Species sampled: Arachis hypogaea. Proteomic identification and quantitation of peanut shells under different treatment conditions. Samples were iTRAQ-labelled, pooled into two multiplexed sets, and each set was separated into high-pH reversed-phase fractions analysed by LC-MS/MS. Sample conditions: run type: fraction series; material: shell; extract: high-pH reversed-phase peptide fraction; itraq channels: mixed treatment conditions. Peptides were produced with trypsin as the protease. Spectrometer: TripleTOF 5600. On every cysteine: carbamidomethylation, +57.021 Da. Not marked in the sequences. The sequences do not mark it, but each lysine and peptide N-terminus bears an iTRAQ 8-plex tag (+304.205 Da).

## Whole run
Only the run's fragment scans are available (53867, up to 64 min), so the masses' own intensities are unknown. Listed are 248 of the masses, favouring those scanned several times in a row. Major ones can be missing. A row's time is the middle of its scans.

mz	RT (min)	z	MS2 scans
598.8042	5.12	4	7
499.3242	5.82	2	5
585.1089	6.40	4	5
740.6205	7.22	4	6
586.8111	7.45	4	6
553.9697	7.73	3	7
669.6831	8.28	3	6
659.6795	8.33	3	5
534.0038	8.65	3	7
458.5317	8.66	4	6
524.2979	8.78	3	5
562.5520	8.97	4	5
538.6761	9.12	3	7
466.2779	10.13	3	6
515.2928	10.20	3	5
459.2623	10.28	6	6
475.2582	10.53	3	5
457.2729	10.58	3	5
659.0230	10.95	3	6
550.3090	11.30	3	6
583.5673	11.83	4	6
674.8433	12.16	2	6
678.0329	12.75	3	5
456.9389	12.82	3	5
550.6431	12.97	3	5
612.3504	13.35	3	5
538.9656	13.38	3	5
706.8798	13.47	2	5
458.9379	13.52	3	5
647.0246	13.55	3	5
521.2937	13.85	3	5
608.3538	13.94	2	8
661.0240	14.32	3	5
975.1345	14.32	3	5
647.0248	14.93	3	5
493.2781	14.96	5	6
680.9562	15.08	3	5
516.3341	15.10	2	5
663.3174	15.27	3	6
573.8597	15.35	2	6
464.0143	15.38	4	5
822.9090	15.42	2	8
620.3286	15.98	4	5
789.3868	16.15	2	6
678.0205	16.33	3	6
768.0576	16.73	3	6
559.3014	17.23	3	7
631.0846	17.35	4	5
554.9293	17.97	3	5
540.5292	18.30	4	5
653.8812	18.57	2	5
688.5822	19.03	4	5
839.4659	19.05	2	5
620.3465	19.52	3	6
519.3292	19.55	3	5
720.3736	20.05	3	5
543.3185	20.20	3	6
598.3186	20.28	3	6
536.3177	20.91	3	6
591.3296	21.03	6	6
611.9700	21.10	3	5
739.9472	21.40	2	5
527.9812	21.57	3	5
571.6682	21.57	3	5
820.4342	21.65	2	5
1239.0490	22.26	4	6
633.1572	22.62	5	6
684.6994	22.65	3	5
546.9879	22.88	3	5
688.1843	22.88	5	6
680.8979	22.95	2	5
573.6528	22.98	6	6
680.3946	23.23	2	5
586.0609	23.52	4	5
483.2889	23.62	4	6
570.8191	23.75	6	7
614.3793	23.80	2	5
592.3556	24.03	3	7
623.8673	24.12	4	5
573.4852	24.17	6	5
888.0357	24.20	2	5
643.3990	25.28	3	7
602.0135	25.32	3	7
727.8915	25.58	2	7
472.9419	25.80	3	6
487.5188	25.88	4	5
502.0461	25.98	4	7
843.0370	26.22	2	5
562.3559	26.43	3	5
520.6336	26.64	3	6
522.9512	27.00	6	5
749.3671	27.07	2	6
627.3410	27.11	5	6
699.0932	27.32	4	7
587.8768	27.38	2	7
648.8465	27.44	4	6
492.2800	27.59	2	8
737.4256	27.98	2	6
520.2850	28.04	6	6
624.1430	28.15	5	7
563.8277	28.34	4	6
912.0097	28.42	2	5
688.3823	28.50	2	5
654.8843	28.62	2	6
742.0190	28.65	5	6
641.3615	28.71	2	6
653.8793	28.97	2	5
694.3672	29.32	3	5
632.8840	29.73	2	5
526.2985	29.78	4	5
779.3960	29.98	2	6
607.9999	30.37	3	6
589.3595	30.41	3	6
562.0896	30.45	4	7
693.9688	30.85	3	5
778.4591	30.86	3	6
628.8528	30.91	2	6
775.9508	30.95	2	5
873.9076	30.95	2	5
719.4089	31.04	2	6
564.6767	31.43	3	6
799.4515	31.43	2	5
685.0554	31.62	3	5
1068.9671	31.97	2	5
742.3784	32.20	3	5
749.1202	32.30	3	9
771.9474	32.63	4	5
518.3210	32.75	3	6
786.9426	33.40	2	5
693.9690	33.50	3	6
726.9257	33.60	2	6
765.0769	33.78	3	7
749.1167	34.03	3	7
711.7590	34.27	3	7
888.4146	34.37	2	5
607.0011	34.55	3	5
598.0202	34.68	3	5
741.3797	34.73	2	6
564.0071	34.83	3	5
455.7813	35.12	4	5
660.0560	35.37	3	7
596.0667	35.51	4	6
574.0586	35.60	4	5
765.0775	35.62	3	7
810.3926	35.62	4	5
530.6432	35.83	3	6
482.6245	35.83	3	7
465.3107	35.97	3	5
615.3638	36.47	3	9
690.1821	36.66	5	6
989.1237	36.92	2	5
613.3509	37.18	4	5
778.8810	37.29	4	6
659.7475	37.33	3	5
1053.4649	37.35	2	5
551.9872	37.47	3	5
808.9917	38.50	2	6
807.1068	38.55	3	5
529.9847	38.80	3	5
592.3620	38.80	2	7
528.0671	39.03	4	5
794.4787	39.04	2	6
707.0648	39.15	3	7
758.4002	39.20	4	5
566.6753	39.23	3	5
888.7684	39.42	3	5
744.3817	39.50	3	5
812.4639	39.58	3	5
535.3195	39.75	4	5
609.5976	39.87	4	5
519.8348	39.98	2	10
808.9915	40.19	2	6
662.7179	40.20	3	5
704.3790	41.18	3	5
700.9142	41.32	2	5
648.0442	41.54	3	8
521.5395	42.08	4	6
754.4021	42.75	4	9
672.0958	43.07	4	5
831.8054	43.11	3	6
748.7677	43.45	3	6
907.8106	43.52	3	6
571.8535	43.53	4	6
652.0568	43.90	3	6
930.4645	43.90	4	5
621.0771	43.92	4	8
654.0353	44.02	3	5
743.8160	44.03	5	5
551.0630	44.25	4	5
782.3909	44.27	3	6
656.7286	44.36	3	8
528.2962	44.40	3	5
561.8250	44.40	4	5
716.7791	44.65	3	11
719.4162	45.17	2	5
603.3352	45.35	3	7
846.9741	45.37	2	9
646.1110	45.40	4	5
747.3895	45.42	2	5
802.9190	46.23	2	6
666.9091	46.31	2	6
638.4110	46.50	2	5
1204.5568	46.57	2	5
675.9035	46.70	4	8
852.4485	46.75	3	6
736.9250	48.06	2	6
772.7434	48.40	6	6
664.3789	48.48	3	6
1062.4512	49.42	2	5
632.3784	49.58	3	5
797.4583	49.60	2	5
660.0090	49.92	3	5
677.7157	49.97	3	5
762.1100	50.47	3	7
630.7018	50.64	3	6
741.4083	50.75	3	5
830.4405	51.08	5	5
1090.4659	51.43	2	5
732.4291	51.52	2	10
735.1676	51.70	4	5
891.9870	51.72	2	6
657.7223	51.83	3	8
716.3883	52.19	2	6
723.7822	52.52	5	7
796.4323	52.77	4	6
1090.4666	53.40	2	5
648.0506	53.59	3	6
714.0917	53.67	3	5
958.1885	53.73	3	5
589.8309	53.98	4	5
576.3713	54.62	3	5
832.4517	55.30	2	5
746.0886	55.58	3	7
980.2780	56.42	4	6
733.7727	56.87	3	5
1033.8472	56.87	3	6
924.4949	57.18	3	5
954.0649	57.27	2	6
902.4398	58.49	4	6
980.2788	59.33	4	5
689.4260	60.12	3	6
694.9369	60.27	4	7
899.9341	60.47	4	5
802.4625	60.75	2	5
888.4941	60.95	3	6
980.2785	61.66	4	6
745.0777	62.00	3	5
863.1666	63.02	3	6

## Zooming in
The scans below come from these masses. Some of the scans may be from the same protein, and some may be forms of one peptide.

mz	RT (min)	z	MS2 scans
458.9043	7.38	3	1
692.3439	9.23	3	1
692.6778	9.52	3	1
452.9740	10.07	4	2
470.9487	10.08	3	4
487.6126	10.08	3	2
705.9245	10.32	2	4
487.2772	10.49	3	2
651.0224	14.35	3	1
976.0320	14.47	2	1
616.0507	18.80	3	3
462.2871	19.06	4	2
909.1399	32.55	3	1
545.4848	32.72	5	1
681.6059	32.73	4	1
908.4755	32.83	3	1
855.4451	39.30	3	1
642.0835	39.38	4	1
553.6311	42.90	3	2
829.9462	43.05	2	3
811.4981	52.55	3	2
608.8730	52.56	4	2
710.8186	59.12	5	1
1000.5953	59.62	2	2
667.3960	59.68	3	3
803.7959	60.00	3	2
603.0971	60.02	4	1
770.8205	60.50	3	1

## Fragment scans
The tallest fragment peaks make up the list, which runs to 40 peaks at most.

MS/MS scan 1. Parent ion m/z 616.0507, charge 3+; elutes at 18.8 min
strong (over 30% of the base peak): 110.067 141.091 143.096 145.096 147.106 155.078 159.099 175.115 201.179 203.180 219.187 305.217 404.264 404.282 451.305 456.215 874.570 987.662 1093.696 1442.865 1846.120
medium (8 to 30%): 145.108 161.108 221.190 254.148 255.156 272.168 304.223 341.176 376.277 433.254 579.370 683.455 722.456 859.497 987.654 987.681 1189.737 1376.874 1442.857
Ions assigned:
b(1)	404.28
y(11)	1442.87
y(5)	874.57
y(6)	987.66
y(1)	175.12
y(2)	272.17
y(8)	1189.74
int(PGV)	254.15
b(6)	859.50
Proposed sequence: VPGVSDIGLKPR
Match confidence: 99%
Close rivals: n/a
Source protein: Uncharacterized protein (Ahy_A05g023187, A0A445D2J9)

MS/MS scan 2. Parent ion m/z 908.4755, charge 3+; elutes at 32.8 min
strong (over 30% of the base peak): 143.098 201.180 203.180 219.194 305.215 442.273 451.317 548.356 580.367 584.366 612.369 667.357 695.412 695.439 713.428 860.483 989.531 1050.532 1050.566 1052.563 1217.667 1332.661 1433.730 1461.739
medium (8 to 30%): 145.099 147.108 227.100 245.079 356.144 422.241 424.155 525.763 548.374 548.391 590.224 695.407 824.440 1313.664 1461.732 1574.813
Ions assigned:
b(1)	442.27
y(6)	1050.53
b(6)	989.53
b(9)	1332.66
y(2)	580.37
b(8)	1217.67
b(4)-H2O	695.41
a(10)	1433.73
y(1)	451.32
b(4)	713.43
b(5)	860.48
cleaved tag	305.22
b(3)	612.37
y(4)	824.44
int(DE)	245.08
b(11)	1574.81
b(10)	1461.73
y(6) 2+	525.76
Proposed sequence: HGITFELDDELVPEEDEK
Match confidence: 99%
Close rivals: n/a
Source protein: 26S proteasome non-ATPase regulatory subunit 2 homolog (Ahy_A03g015199, A0A445E060)

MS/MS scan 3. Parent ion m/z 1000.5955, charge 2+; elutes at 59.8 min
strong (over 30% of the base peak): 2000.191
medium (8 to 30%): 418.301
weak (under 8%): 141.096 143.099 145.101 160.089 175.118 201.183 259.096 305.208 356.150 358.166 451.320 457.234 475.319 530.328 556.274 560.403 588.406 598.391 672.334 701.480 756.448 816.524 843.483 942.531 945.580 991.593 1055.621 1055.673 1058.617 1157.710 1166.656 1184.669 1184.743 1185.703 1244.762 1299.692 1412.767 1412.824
Ions assigned:
b(1)	418.30
b(2)	475.32
y(11)	1299.69
y(8)	942.53
b(3)	588.41
b(5)	816.52
b(6)	945.58
y(10)	1184.67
b(8)	1157.71
y(1)	175.12
b(9)	1244.76
y(12)	1412.77
y(9)	1055.62
b(4)	701.48
int(PEE)	356.15
int(DEIV)	457.23
y(4)	530.33
y(10)-H2O	1166.66
int(IDE)	358.17
precursor-H2O 2+	991.59
a(3)	560.40
Proposed sequence: LGLIDEIVSPEELLR
Match confidence: 99%
Close rivals: n/a
Source protein: Uncharacterized protein (Ahy_A05g023187, A0A445D2J9)

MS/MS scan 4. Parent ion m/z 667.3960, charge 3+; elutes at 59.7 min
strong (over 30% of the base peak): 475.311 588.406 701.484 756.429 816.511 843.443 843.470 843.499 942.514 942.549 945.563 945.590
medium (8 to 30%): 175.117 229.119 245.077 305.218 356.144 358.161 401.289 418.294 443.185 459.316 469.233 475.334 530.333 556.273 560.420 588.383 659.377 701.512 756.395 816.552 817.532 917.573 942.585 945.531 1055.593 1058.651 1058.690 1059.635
Same neutral mass as scan 3, in a different charge state and at about the same time. The peaks in common include that scan's b(2), b(3), b(4), b(5), b(6), y(1), y(4) and y(8).
Ions assigned:
y(7)	843.47
y(6)	756.43
b(6)	945.56
y(8)	942.51
b(5)	816.51
b(2)	475.31
b(3)	588.41
b(4)	701.48
b(1)	418.29
b(7)	1058.65
y(4)	530.33
y(1)	175.12
y(5)	659.38
int(PEE)	356.14
int(DE)	245.08
y(3)	401.29
int(ID)	229.12
y(9)	1055.59
int(IDE)	358.16
int(PEEL)	469.23
Proposed sequence: LGLIDEIVSPEELLR
Match confidence: 99%
Close rivals: n/a
Source protein: Uncharacterized protein (Ahy_A05g023187, A0A445D2J9)

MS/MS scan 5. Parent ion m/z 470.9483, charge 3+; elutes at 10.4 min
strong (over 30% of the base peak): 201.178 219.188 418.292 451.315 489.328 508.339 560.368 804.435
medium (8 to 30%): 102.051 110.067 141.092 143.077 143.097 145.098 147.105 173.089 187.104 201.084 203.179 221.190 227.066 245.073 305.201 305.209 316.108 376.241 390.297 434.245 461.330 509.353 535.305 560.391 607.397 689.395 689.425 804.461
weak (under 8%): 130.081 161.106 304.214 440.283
Ions assigned:
y(2)	508.34
b(1)	418.29
b(2)	489.33
b(5)	804.44
b(3)	560.37
y(1)	451.32
cleaved tag	305.21
int(AE)	201.08
a(1)	390.30
int(ED)	245.07
y(3)	607.40
int(ED-H2O)	227.07
a(2)	461.33
b(4)	689.43
int(AE-CO)	173.09
Proposed sequence: LAAEDVGK
Match confidence: 99%
Close rivals: n/a
Source protein: 1,4-alpha-glucan-branching enzyme 1, chloroplastic/amyloplastic (Ahy_A07g034846, A0A445CD40)

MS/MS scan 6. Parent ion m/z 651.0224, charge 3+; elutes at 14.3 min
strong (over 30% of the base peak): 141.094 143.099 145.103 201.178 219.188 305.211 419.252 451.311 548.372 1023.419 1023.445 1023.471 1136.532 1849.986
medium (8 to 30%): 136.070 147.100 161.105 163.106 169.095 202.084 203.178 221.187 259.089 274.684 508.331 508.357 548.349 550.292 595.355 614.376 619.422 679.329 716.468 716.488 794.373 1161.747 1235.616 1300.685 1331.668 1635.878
Ions assigned:
y(1)	451.31
y(2)	548.37
b(6)	1023.45
b(1)	419.25
b(7)	1136.53
cleaved tag	305.21
y(4)	716.47
b(4)	794.37
b(3)	679.33
y(2) 2+	274.68
b(2)	550.29
Proposed sequence: NMEDNDIVPAPK
Match confidence: 99%
Close rivals: n/a
Source protein: Importin N-terminal domain-containing protein (Ahy_A04g017260, A0A445DAJ0)

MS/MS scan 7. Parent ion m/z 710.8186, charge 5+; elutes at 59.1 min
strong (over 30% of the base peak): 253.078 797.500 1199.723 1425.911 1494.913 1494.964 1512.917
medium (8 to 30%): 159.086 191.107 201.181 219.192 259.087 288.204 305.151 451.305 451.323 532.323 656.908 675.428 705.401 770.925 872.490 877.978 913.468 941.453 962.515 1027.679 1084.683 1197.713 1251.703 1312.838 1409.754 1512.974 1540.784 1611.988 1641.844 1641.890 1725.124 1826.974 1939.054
Ions assigned:
b(5)	1199.72
b(8)-H2O	1494.91
b(7)	1425.91
b(9)-H2O 2+	797.50
b(8)	1512.92
y(1)	451.32
y(12)	1641.84
y(10)	1409.75
y(13) 2+	877.98
y(11)	1540.78
b(6) 2+	656.91
y(8)	1251.70
b(9)	1611.99
b(4)	1084.68
y(15)	1939.05
y(14) 2+	913.47
Proposed sequence: KYLADILSVLALTMSAEGERESLK
Match confidence: 99%
Close rivals: n/a
Source protein: 26S proteasome non-ATPase regulatory subunit 2 homolog (Ahy_A03g015199, A0A445E060)

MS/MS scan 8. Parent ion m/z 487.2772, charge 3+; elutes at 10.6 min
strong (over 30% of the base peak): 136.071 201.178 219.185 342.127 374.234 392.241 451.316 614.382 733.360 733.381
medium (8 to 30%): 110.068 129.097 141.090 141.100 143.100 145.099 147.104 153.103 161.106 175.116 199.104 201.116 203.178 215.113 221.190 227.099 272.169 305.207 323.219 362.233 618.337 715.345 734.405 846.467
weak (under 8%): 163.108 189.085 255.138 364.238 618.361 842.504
Ions assigned:
y(1)	451.32
b(1)	392.24
b(4)	733.36
y(2)	614.38
int(PED)	342.13
b(5)	846.47
b(4)-H2O	715.35
b(3)	618.34
y(3) 2+	364.24
y(4)	842.50
Proposed sequence: SPEDIYK
Match confidence: 98%
Close rivals: n/a
Source protein: 26S proteasome non-ATPase regulatory subunit 2 homolog (Ahy_A03g015199, A0A445E060)

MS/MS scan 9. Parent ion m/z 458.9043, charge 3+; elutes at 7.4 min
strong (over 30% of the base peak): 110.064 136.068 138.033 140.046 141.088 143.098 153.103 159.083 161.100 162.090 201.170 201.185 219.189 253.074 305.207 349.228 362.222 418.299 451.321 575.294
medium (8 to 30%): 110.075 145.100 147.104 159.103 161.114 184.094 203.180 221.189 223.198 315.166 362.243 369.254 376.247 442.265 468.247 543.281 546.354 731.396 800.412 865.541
Ions assigned:
y(4)	575.29
cleaved tag	305.21
b(1)	442.27
b(7) 2+	543.28
b(5)	800.41
Proposed sequence: HSDGVWVDR
Match confidence: 45%
Close rivals: n/a
Source protein: 1,4-alpha-glucan-branching enzyme 1, chloroplastic/amyloplastic (Ahy_A07g034846, A0A445CD40), if the peptide is right

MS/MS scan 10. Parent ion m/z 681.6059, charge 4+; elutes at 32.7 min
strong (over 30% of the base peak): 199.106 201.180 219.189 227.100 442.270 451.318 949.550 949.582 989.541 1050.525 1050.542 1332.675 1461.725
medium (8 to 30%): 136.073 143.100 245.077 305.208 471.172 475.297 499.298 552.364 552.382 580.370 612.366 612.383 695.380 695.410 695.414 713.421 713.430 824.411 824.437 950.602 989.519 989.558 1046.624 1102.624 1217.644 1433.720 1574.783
The same neutral mass as scan 2, in a different charge state and at about the same time. Recurring here: that scan's b(8), b(9), b(10), b(11), y(1), y(2), y(4) and y(6).
Ions assigned:
b(10)	1461.73
b(9)	1332.68
y(6)	1050.53
y(1)	451.32
b(6)	989.54
b(1)	442.27
b(7)	1102.62
b(8)	1217.64
y(3)	695.38
y(2)	580.37
y(4)	824.44
b(3)	612.38
b(11)	1574.78
b(4)-H2O	695.41
int(DE)	245.08
int(PEED)	471.17
b(4)	713.42
b(2)	499.30
a(10)	1433.72
Proposed sequence: HGITFELDDELVPEEDEK
Match confidence: 99%
Close rivals: n/a
Source protein: 26S proteasome non-ATPase regulatory subunit 2 homolog (Ahy_A03g015199, A0A445E060)

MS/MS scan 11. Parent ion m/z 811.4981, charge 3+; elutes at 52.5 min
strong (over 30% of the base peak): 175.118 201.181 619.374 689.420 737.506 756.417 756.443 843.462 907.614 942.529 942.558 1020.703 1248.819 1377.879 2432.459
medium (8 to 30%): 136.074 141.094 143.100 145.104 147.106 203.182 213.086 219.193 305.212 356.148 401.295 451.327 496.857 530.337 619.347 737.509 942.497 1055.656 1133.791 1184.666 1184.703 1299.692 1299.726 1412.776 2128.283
Against scan 3, this peptide measures about 432.30 Da heavier. Shared peaks include that scan's y(1), y(4), y(8), y(10), y(11) and y(12). Moved by the same mass: scan 3's b(2) to 907.61 (b(3) here), b(3) to 1020.70 (b(4) here), b(4) to 1133.79 (b(5) here), b(5) to 1248.82 (b(6) here), b(6) to 1377.88 (b(7) here).
Ions assigned:
precursor	2432.46
y(7)	843.46
b(6)	1248.82
b(7)	1377.88
y(6)	756.42
b(4)	1020.70
b(3)	907.61
b(7) 2+	689.42
y(8)	942.53
y(1)	175.12
y(11)	1299.69
int(PEE)	356.15
y(10)	1184.67
cleaved tag	305.21
b(5)	1133.79
y(4)	530.34
y(12)	1412.78
b(1)	737.51
y(3)	401.30
Proposed sequence: KLGLIDEIVSPEELLR
Match confidence: 99%
Close rivals: n/a
Source protein: Uncharacterized protein (Ahy_A05g023187, A0A445D2J9)

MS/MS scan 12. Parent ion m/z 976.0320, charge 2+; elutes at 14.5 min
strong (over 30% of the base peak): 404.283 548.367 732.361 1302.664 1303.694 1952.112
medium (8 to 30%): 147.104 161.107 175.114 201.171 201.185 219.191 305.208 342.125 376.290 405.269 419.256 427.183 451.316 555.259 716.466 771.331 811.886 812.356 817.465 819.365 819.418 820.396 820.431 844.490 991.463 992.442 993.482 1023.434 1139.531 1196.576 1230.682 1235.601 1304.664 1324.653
The same neutral mass as scan 6, in a different charge state and at about the same time. Recurring here: scan 6's b(1), b(6), y(1), y(2) and y(4).
Ions assigned:
y(2)	548.37
y(4)	716.47
b(8)	1235.60
b(1)	419.26
b(6)	1023.43
y(1)	451.32
Proposed sequence: NMEDNDIVPAPK
Match confidence: 90%
Close rivals: n/a
Source protein: Importin N-terminal domain-containing protein (Ahy_A04g017260, A0A445DAJ0)

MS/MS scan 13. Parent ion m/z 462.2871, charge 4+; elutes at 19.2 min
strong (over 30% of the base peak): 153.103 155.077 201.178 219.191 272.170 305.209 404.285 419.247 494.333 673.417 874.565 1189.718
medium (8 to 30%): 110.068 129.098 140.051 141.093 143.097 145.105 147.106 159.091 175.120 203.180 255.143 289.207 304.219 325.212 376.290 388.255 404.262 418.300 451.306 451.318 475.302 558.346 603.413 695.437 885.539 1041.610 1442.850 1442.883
Same neutral mass as scan 1, at another charge and at about the same time. Recurring here: that scan's b(1), y(1), y(2), y(5), y(8) and y(11).
Ions assigned:
b(1)	404.29
y(5)	874.57
y(8)	1189.72
y(2)	272.17
y(10) 2+	673.42
y(6) 2+	494.33
y(1)	175.12
y(2)-NH3	255.14
a(1)	376.29
b(3)	558.35
y(11)	1442.85
int(GLK)	603.41
Proposed sequence: VPGVSDIGLKPR
Match confidence: 99%
Close rivals: n/a
Source protein: Uncharacterized protein (Ahy_A05g023187, A0A445D2J9)

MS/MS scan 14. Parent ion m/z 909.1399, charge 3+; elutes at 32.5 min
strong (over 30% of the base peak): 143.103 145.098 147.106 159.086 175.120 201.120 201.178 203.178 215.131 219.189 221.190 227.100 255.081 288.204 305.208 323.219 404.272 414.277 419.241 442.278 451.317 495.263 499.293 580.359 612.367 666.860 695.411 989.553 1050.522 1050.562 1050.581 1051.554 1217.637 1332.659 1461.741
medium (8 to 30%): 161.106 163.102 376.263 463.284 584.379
Ions assigned:
y(6)	1050.52
y(1)	451.32
b(9)	1332.66
b(10)	1461.74
b(6)	989.55
b(6) 2+	495.26
b(3)	612.37
b(1)	442.28
b(2)	499.29
b(8)	1217.64
int(PE)	227.10
y(2)	580.36
b(4)-H2O	695.41
a(1)	414.28
a(3)	584.38
Proposed sequence: HGITFELDDELVPEEDEK picked at isotope +2
Match confidence: 99%
Close rivals: n/a
Source protein: 26S proteasome non-ATPase regulatory subunit 2 homolog (Ahy_A03g015199, A0A445E060)

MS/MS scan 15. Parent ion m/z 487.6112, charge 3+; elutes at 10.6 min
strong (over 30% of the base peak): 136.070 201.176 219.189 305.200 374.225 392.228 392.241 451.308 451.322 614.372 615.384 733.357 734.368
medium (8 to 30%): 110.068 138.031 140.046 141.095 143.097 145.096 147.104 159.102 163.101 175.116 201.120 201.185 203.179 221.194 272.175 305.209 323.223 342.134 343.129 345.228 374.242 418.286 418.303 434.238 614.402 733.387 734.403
Ions assigned:
b(1)	392.24
y(1)	451.32
b(4)	733.36
y(2)	614.37
Proposed sequence: SPEDIYK picked at isotope +1
Match confidence: 98%
Close rivals: n/a
Source protein: 26S proteasome non-ATPase regulatory subunit 2 homolog (Ahy_A03g015199, A0A445E060)

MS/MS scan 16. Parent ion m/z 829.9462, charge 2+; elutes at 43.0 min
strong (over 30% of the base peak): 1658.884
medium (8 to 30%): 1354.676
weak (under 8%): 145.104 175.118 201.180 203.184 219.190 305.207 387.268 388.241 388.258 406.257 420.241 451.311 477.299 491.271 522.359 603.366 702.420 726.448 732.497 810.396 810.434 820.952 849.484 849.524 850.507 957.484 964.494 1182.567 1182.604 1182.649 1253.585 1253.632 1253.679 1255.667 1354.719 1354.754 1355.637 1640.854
Ions assigned:
y(7)	849.48
y(1)	175.12
b(5)	810.40
y(11)	1253.63
b(1)	406.26
y(3)	387.27
b(2)	477.30
b(6)	957.48
y(10)	1182.57
y(6)	702.42
y(8)	964.49
Proposed sequence: TASMDFVSELVR
Match confidence: 99%
Close rivals: n/a
Source protein: Importin N-terminal domain-containing protein (Ahy_A04g017260, A0A445DAJ0)

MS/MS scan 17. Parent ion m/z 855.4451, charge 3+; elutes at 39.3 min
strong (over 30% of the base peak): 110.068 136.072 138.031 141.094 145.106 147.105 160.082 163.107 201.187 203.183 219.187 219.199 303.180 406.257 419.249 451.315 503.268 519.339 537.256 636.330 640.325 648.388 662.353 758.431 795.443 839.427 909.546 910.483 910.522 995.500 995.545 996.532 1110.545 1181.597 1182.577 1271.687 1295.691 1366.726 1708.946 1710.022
Ions assigned:
b(3)	648.39
y(7)	839.43
y(5)	640.33
y(2)	303.18
b(9)-H2O	1366.73
b(1)	406.26
y(9)	995.50
b(2)	519.34
b(4)	795.44
Proposed sequence: TLEFNYQALANGVAQHAEQR
Match confidence: 90%
Close rivals: n/a
Source protein: Importin N-terminal domain-containing protein (Ahy_A04g017260, A0A445DAJ0)

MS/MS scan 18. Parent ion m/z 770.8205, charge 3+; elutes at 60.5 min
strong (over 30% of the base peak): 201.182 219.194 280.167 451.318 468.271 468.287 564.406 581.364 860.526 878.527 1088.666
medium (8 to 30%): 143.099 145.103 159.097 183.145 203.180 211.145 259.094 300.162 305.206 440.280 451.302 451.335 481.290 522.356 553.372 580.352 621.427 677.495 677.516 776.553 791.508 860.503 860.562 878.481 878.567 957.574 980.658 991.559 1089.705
Ions assigned:
b(2)	581.36
y(1)	451.32
b(1)	468.27
y(2)	564.41
b(7)	1088.67
b(5)-H2O	860.53
b(5)	878.53
y(4)	776.55
b(4)	791.51
a(1)	440.28
y(3)	677.50
int(LP)	211.15
y(6)	980.66
b(6)-H2O	957.57
a(2)	553.37
Proposed sequence: YLPLSPILEGFVILK
Match confidence: 99%
Close rivals: n/a
Source protein: 26S proteasome non-ATPase regulatory subunit 2 homolog (Ahy_A03g015199, A0A445E060)

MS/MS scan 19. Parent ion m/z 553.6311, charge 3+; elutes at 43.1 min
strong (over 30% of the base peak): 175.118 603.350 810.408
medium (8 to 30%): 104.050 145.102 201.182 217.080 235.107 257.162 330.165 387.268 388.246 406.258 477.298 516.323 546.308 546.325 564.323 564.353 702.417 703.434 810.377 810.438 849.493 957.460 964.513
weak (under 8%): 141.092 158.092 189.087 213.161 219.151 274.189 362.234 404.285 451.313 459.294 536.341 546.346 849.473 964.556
The same neutral mass as scan 16, in a different charge state and at about the same time. The peaks in common include scan 16's b(1), b(2), b(5), y(1), y(3), y(6), y(7) and y(8).
Ions assigned:
y(5)	603.35
b(5)	810.41
y(1)	175.12
y(6)	702.42
b(3)	564.32
b(2)	477.30
y(3)	387.27
b(1)	406.26
y(2)-NH3	257.16
b(3)-H2O	546.33
int(SEL)	330.17
y(8)	964.51
y(4)	516.32
b(6)	957.46
b(2)-H2O	459.29
y(2)	274.19
y(7)	849.47
y(1)-NH3	158.09
a(3)	536.34
int(LV)	213.16
Proposed sequence: TASMDFVSELVR
Match confidence: 99%
Close rivals: n/a
Source protein: Importin N-terminal domain-containing protein (Ahy_A04g017260, A0A445DAJ0)

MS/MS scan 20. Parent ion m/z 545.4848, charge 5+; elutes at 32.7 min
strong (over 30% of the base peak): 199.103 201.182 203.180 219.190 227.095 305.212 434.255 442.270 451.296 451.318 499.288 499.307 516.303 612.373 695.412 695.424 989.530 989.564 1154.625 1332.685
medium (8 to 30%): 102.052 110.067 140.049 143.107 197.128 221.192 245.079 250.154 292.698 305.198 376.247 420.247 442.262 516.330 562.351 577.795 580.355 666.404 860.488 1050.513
Same neutral mass as scan 10, in a different charge state and at about the same time. Shared peaks include that scan's b(1), b(2), b(3), b(6), b(9), y(1) and y(6).
Ions assigned:
y(1)	451.32
b(3)	612.37
b(4)-H2O	695.41
b(2)	499.29
b(6)	989.53
b(1)	442.27
b(9)	1332.69
cleaved tag	305.21
y(2)-H2O	562.35
y(2)	580.36
b(2) 2+	250.15
b(5)	860.49
y(6)	1050.51
Proposed sequence: HGITFELDDELVPEEDEK
Match confidence: 99%
Close rivals: n/a
Source protein: 26S proteasome non-ATPase regulatory subunit 2 homolog (Ahy_A03g015199, A0A445E060)

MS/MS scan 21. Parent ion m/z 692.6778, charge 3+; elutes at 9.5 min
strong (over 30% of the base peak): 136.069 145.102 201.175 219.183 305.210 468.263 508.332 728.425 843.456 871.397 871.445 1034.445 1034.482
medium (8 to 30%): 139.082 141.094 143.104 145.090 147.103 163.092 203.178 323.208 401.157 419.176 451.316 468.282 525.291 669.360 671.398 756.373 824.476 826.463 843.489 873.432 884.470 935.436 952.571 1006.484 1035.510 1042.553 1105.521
Ions assigned:
b(6)	871.40
y(2)	508.33
y(5)	843.46
cleaved tag	305.21
y(4)	728.43
b(7)	1034.48
b(8)	1105.52
b(5)	756.37
b(1)	468.28
b(2)	525.29
y(3)	671.40
y(7)	1042.55
a(7)	1006.48
b(4)	669.36
y(1)	451.32
Proposed sequence: YGGSSDYAQN[+0.9840]GYGK
Match confidence: 99%
Close rivals: n/a
Source protein: Glycine-rich RNA-binding protein (Ahy_B09g099806, A0A444XUR7)

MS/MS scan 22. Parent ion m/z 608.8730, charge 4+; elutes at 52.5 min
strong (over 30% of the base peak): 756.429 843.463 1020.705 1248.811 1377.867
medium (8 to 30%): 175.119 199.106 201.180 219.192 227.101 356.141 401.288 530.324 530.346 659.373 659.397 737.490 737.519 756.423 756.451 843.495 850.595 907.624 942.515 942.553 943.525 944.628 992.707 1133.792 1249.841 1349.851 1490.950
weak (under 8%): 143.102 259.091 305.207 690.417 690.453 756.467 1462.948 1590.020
Same neutral mass as scan 11, in a different charge state and at about the same time. The peaks in common include that scan's b(6), b(7), y(1), y(3), y(4), y(6), y(7) and y(8).
Ions assigned:
b(7)	1377.87
b(6)	1248.81
y(7)	843.46
b(4)	1020.71
b(8)	1490.95
b(3)	907.62
y(6)	756.42
y(1)	175.12
y(5)	659.37
b(1)	737.52
b(5)	1133.79
y(3)	401.29
a(4)	992.71
int(PE)	227.10
b(2)	850.60
int(PE-CO)	199.11
y(8)	942.52
y(4)	530.32
a(8)	1462.95
b(9)	1590.02
int(EE)	259.09
Proposed sequence: KLGLIDEIVSPEELLR
Match confidence: 99%
Close rivals: n/a
Source protein: Uncharacterized protein (Ahy_A05g023187, A0A445D2J9)

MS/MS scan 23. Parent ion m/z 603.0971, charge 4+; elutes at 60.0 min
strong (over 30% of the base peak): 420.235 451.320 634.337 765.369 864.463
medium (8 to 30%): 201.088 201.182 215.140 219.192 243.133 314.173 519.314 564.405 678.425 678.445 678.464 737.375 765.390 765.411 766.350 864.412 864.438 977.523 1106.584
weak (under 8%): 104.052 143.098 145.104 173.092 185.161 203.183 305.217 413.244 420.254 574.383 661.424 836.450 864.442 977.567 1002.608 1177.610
Ions assigned:
b(3)	634.34
b(4)	765.37
y(1)	451.32
b(1)	420.24
int(IE)	243.13
y(3)	678.45
b(7)	1106.58
y(2)	564.41
b(6)	977.52
int(IEA)	314.17
b(2)	519.31
int(EA)	201.09
int(IE-CO)	215.14
a(5)	836.45
y(6)-H2O	1002.61
y(3)-NH3	661.42
b(5)	864.44
Imm-M	104.05
b(8)	1177.61
int(EA-CO)	173.09
Proposed sequence: DVDMVIEAVIENVNLK
Match confidence: 99%
Close rivals: n/a
Source protein: Uncharacterized protein (Ahy_A05g023187, A0A445D2J9)

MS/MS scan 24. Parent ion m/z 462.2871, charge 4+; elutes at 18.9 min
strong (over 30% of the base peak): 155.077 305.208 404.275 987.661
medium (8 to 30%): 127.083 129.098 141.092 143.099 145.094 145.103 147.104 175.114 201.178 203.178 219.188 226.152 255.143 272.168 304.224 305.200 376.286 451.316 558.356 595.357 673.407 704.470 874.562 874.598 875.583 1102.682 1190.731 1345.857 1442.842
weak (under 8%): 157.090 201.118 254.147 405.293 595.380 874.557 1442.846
Same precursor as scan 13 and at about the same time. The peaks in common include that scan's b(1), b(3), y(2), y(5), y(10) 2+ and y(11).
Ions assigned:
b(1)	404.28
y(6)	987.66
cleaved tag	305.21
y(2)	272.17
a(1)	376.29
y(8) 2+	595.36
y(5)	874.56
b(3)	558.36
y(10) 2+	673.41
y(2)-NH3	255.14
y(7)	1102.68
y(3)	704.47
y(11)	1442.85
int(PGV)	254.15
Proposed sequence: VPGVSDIGLKPR
Match confidence: 99%
Close rivals: n/a
Source protein: Uncharacterized protein (Ahy_A05g023187, A0A445D2J9)

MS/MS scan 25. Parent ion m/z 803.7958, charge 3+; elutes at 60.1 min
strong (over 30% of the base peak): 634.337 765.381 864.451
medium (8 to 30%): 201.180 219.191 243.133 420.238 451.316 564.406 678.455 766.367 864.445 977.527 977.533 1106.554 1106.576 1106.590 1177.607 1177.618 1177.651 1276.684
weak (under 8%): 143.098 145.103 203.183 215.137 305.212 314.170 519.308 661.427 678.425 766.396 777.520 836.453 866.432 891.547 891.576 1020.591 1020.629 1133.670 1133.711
Same neutral mass as scan 23, in a different charge state and at about the same time. The peaks in common include that scan's b(4), b(5), b(6), b(7), b(8), y(1), y(2) and y(3).
Ions assigned:
b(3)	634.34
b(4)	765.38
y(1)	451.32
b(8)	1177.61
y(3)	678.46
b(6)	977.53
b(1)	420.24
b(7)	1106.58
int(IE)	243.13
b(5)	864.45
b(9)	1276.68
y(2)	564.41
y(5)	891.55
b(2)	519.31
cleaved tag	305.21
y(4)	777.52
a(5)	836.45
int(IEA)	314.17
y(7)	1133.67
y(3)-NH3	661.43
y(6)	1020.59
Proposed sequence: DVDMVIEAVIENVNLK
Match confidence: 99%
Close rivals: n/a
Source protein: Uncharacterized protein (Ahy_A05g023187, A0A445D2J9)

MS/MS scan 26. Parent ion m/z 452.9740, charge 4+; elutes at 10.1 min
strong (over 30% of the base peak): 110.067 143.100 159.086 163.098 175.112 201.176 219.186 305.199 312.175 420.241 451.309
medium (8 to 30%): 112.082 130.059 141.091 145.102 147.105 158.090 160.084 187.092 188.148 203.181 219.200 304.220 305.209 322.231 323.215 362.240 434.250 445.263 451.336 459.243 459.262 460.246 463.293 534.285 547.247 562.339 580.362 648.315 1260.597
Ions assigned:
b(1)	420.24
y(2)	312.18
cleaved tag	305.21
y(1)-NH3	158.09
b(7) 2+	547.25
y(10)	1260.60
y(3)	459.24
Proposed sequence: DEGTDRDAWFHR
Match confidence: 90%
Close rivals: n/a
Source protein: XS domain-containing protein (Ahy_A02g009291, A0A445EGM7)

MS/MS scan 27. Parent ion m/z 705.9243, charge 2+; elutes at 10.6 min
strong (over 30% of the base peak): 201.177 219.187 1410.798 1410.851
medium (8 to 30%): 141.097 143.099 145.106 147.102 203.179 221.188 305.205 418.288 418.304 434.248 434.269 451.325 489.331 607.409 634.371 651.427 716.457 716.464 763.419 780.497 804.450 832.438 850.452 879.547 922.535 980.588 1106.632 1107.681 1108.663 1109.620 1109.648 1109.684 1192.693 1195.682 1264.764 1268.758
The same neutral mass as scan 5, in a different charge state and at about the same time. The peaks in common include scan 5's b(2), b(5), y(1) and y(3).
Ions assigned:
precursor	1410.85
y(1)	451.33
y(3)	607.41
b(5)	804.45
b(1)	418.30
b(2)	489.33
y(6)	922.54
Proposed sequence: LAAEDVGK
Match confidence: 90%
Close rivals: n/a
Source protein: 1,4-alpha-glucan-branching enzyme 1, chloroplastic/amyloplastic (Ahy_A07g034846, A0A445CD40)

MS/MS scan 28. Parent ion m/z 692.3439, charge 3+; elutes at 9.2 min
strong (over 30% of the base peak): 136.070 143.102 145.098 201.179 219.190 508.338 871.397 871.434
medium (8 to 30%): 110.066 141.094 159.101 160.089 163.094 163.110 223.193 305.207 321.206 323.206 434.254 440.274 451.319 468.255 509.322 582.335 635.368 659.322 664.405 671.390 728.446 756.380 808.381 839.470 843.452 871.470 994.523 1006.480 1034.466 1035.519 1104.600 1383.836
Relative to scan 21, the neutral mass is about 1.00 Da lighter. Recurring here: scan 21's b(5), b(6), b(7), y(1), y(2) and y(3).
Ions assigned:
y(2)	508.34
b(6)	871.40
y(1)	451.32
a(1)	440.27
y(3)	671.39
b(5)	756.38
b(7)	1034.47
Proposed sequence: YGGSSDYAQNGYGK
Match confidence: 80%
Close rivals: n/a
Source protein: Glycine-rich RNA-binding protein (Ahy_B09g099806, A0A444XUR7), if the peptide is right

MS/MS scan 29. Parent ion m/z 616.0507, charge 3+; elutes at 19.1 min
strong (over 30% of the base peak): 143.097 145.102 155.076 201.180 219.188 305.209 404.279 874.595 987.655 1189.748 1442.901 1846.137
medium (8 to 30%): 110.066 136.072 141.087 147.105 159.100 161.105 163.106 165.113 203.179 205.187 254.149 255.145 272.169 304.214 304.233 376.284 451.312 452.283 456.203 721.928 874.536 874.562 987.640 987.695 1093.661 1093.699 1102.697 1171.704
The same precursor as scan 1 and at about the same time. Recurring here: that scan's b(1), y(2), y(5) and y(6).
Ions assigned:
b(1)	404.28
cleaved tag	305.21
y(6)	987.66
y(2)	272.17
a(1)	376.28
y(11) 2+	721.93
int(PGVSD)	456.20
y(2)-NH3	255.15
y(7)	1102.70
int(PGV)	254.15
y(5)	874.56
y(8)-H2O	1171.70
Proposed sequence: VPGVSDIGLKPR
Match confidence: 90%
Close rivals: n/a
Source protein: Uncharacterized protein (Ahy_A05g023187, A0A445D2J9)

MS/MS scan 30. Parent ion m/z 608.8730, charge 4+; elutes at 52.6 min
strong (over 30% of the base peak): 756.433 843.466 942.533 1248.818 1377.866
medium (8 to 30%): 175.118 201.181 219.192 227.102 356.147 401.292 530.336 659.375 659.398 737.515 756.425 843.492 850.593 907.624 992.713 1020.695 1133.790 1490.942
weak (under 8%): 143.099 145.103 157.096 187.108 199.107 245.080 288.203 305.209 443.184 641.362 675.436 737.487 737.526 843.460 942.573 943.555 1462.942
Same precursor as scan 22 and at about the same time. Shared peaks include scan 22's b(8), y(1), y(3), y(4), y(5), y(6), y(7) and y(8).
Ions assigned:
b(7)	1377.87
b(6)	1248.82
y(8)	942.53
b(8)	1490.94
b(4)	1020.70
b(3)	907.62
y(4)	530.34
y(5)	659.38
y(6)	756.43
int(PEE)	356.15
a(4)	992.71
b(5)	1133.79
b(1)	737.52
b(2)	850.59
y(1)	175.12
y(3)	401.29
int(PE)	227.10
a(8)	1462.94
int(PE-CO)	199.11
y(5)-H2O	641.36
y(7)	843.46
y(2)	288.20
b(12)-NH3 2+	943.56
int(VS)	187.11
Proposed sequence: KLGLIDEIVSPEELLR
Match confidence: 99%
Close rivals: n/a
Source protein: Uncharacterized protein (Ahy_A05g023187, A0A445D2J9)

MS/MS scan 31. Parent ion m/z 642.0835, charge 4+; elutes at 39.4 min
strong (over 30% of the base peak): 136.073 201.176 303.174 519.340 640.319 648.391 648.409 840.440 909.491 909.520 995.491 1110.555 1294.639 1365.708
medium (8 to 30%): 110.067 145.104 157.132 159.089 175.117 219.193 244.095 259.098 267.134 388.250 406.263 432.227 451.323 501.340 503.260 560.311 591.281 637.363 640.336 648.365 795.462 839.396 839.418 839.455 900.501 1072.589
Compared with scan 17, this peptide measures about 0.99 Da heavier. Recurring here: scan 17's b(1), b(2), b(3), b(4), y(2), y(5), y(7) and y(9).
Ions assigned:
b(3)	648.39
b(5)	909.49
y(2)	303.17
b(2)	519.34
y(13)	1365.71
y(9)	995.49
y(5)	640.32
y(12)	1294.64
b(4)	795.46
y(11) 2+	591.28
y(1)	175.12
y(7)	839.42
b(1)	406.26
int(AN[+0.9840]G)	244.10
y(4)	503.26
b(2)-H2O	501.34
y(3)	432.23
Proposed sequence: TLEFNYQALAN[+0.9840]GVAQHAEQR
Match confidence: 90%
Close rivals: n/a
Source protein: Importin N-terminal domain-containing protein (Ahy_A04g017260, A0A445DAJ0)

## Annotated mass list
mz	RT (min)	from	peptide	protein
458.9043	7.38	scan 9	HSDGVWVDR (only a guess)	1,4-alpha-glucan-branching enzyme 1, chloroplastic/amyloplastic (A0A445CD40), if the peptide is right
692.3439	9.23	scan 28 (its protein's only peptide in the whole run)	YGGSSDYAQNGYGK (uncertain)	Glycine-rich RNA-binding protein (A0A444XUR7), if the peptide is right (rests on one peptide)
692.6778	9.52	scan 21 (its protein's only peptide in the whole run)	YGGSSDYAQN[+0.9840]GYGK	Glycine-rich RNA-binding protein (A0A444XUR7) (rests on one peptide)
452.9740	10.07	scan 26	DEGTDRDAWFHR	XS domain-containing protein (A0A445EGM7)
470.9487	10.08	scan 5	LAAEDVGK	1,4-alpha-glucan-branching enzyme 1, chloroplastic/amyloplastic (A0A445CD40)
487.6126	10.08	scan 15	SPEDIYK picked at isotope +1	26S proteasome non-ATPase regulatory subunit 2 homolog (A0A445E060)
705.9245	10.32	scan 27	LAAEDVGK	1,4-alpha-glucan-branching enzyme 1, chloroplastic/amyloplastic (A0A445CD40)
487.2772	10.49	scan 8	SPEDIYK	26S proteasome non-ATPase regulatory subunit 2 homolog (A0A445E060)
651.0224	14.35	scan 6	NMEDNDIVPAPK	Importin N-terminal domain-containing protein (A0A445DAJ0)
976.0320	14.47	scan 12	NMEDNDIVPAPK	Importin N-terminal domain-containing protein (A0A445DAJ0)
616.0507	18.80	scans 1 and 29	VPGVSDIGLKPR	Uncharacterized protein (A0A445D2J9)
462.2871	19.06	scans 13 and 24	VPGVSDIGLKPR	Uncharacterized protein (A0A445D2J9)
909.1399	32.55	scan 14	HGITFELDDELVPEEDEK picked at isotope +2	26S proteasome non-ATPase regulatory subunit 2 homolog (A0A445E060)
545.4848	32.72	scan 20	HGITFELDDELVPEEDEK	26S proteasome non-ATPase regulatory subunit 2 homolog (A0A445E060)
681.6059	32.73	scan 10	HGITFELDDELVPEEDEK	26S proteasome non-ATPase regulatory subunit 2 homolog (A0A445E060)
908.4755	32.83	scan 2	HGITFELDDELVPEEDEK	26S proteasome non-ATPase regulatory subunit 2 homolog (A0A445E060)
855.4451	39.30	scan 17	TLEFNYQALANGVAQHAEQR	Importin N-terminal domain-containing protein (A0A445DAJ0)
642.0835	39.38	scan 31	TLEFNYQALAN[+0.9840]GVAQHAEQR	Importin N-terminal domain-containing protein (A0A445DAJ0)
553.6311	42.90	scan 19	TASMDFVSELVR	Importin N-terminal domain-containing protein (A0A445DAJ0)
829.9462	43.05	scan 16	TASMDFVSELVR	Importin N-terminal domain-containing protein (A0A445DAJ0)
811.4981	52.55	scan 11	KLGLIDEIVSPEELLR	Uncharacterized protein (A0A445D2J9)
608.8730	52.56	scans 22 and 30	KLGLIDEIVSPEELLR	Uncharacterized protein (A0A445D2J9)
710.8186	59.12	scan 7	KYLADILSVLALTMSAEGERESLK	26S proteasome non-ATPase regulatory subunit 2 homolog (A0A445E060)
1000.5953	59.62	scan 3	LGLIDEIVSPEELLR	Uncharacterized protein (A0A445D2J9)
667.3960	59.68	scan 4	LGLIDEIVSPEELLR	Uncharacterized protein (A0A445D2J9)
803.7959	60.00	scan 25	DVDMVIEAVIENVNLK	Uncharacterized protein (A0A445D2J9)
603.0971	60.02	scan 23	DVDMVIEAVIENVNLK	Uncharacterized protein (A0A445D2J9)
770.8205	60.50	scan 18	YLPLSPILEGFVILK	26S proteasome non-ATPase regulatory subunit 2 homolog (A0A445E060)

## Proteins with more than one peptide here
- Scans 1, 3, 4, 11, 13, 22, 23, 24, 25, 29 and 30: 4 peptides of Uncharacterized protein (Ahy_A05g023187, A0A445D2J9). These scans cover residues 183-198, 302-313 and 394-409 of its 731 residues.
- Scans 2, 7, 8, 10, 14, 15, 18 and 20: 4 peptides of 26S proteasome non-ATPase regulatory subunit 2 homolog (Ahy_A03g015199, A0A445E060). These scans cover residues 111-134, 293-310, 340-346 and 867-881 of its 889 residues.
- Scans 6, 12, 16, 17, 19 and 31: 3 peptides of Importin N-terminal domain-containing protein (Ahy_A04g017260, A0A445DAJ0). These scans cover residues 388-399, 737-748 and 996-1015 of its 1033 residues.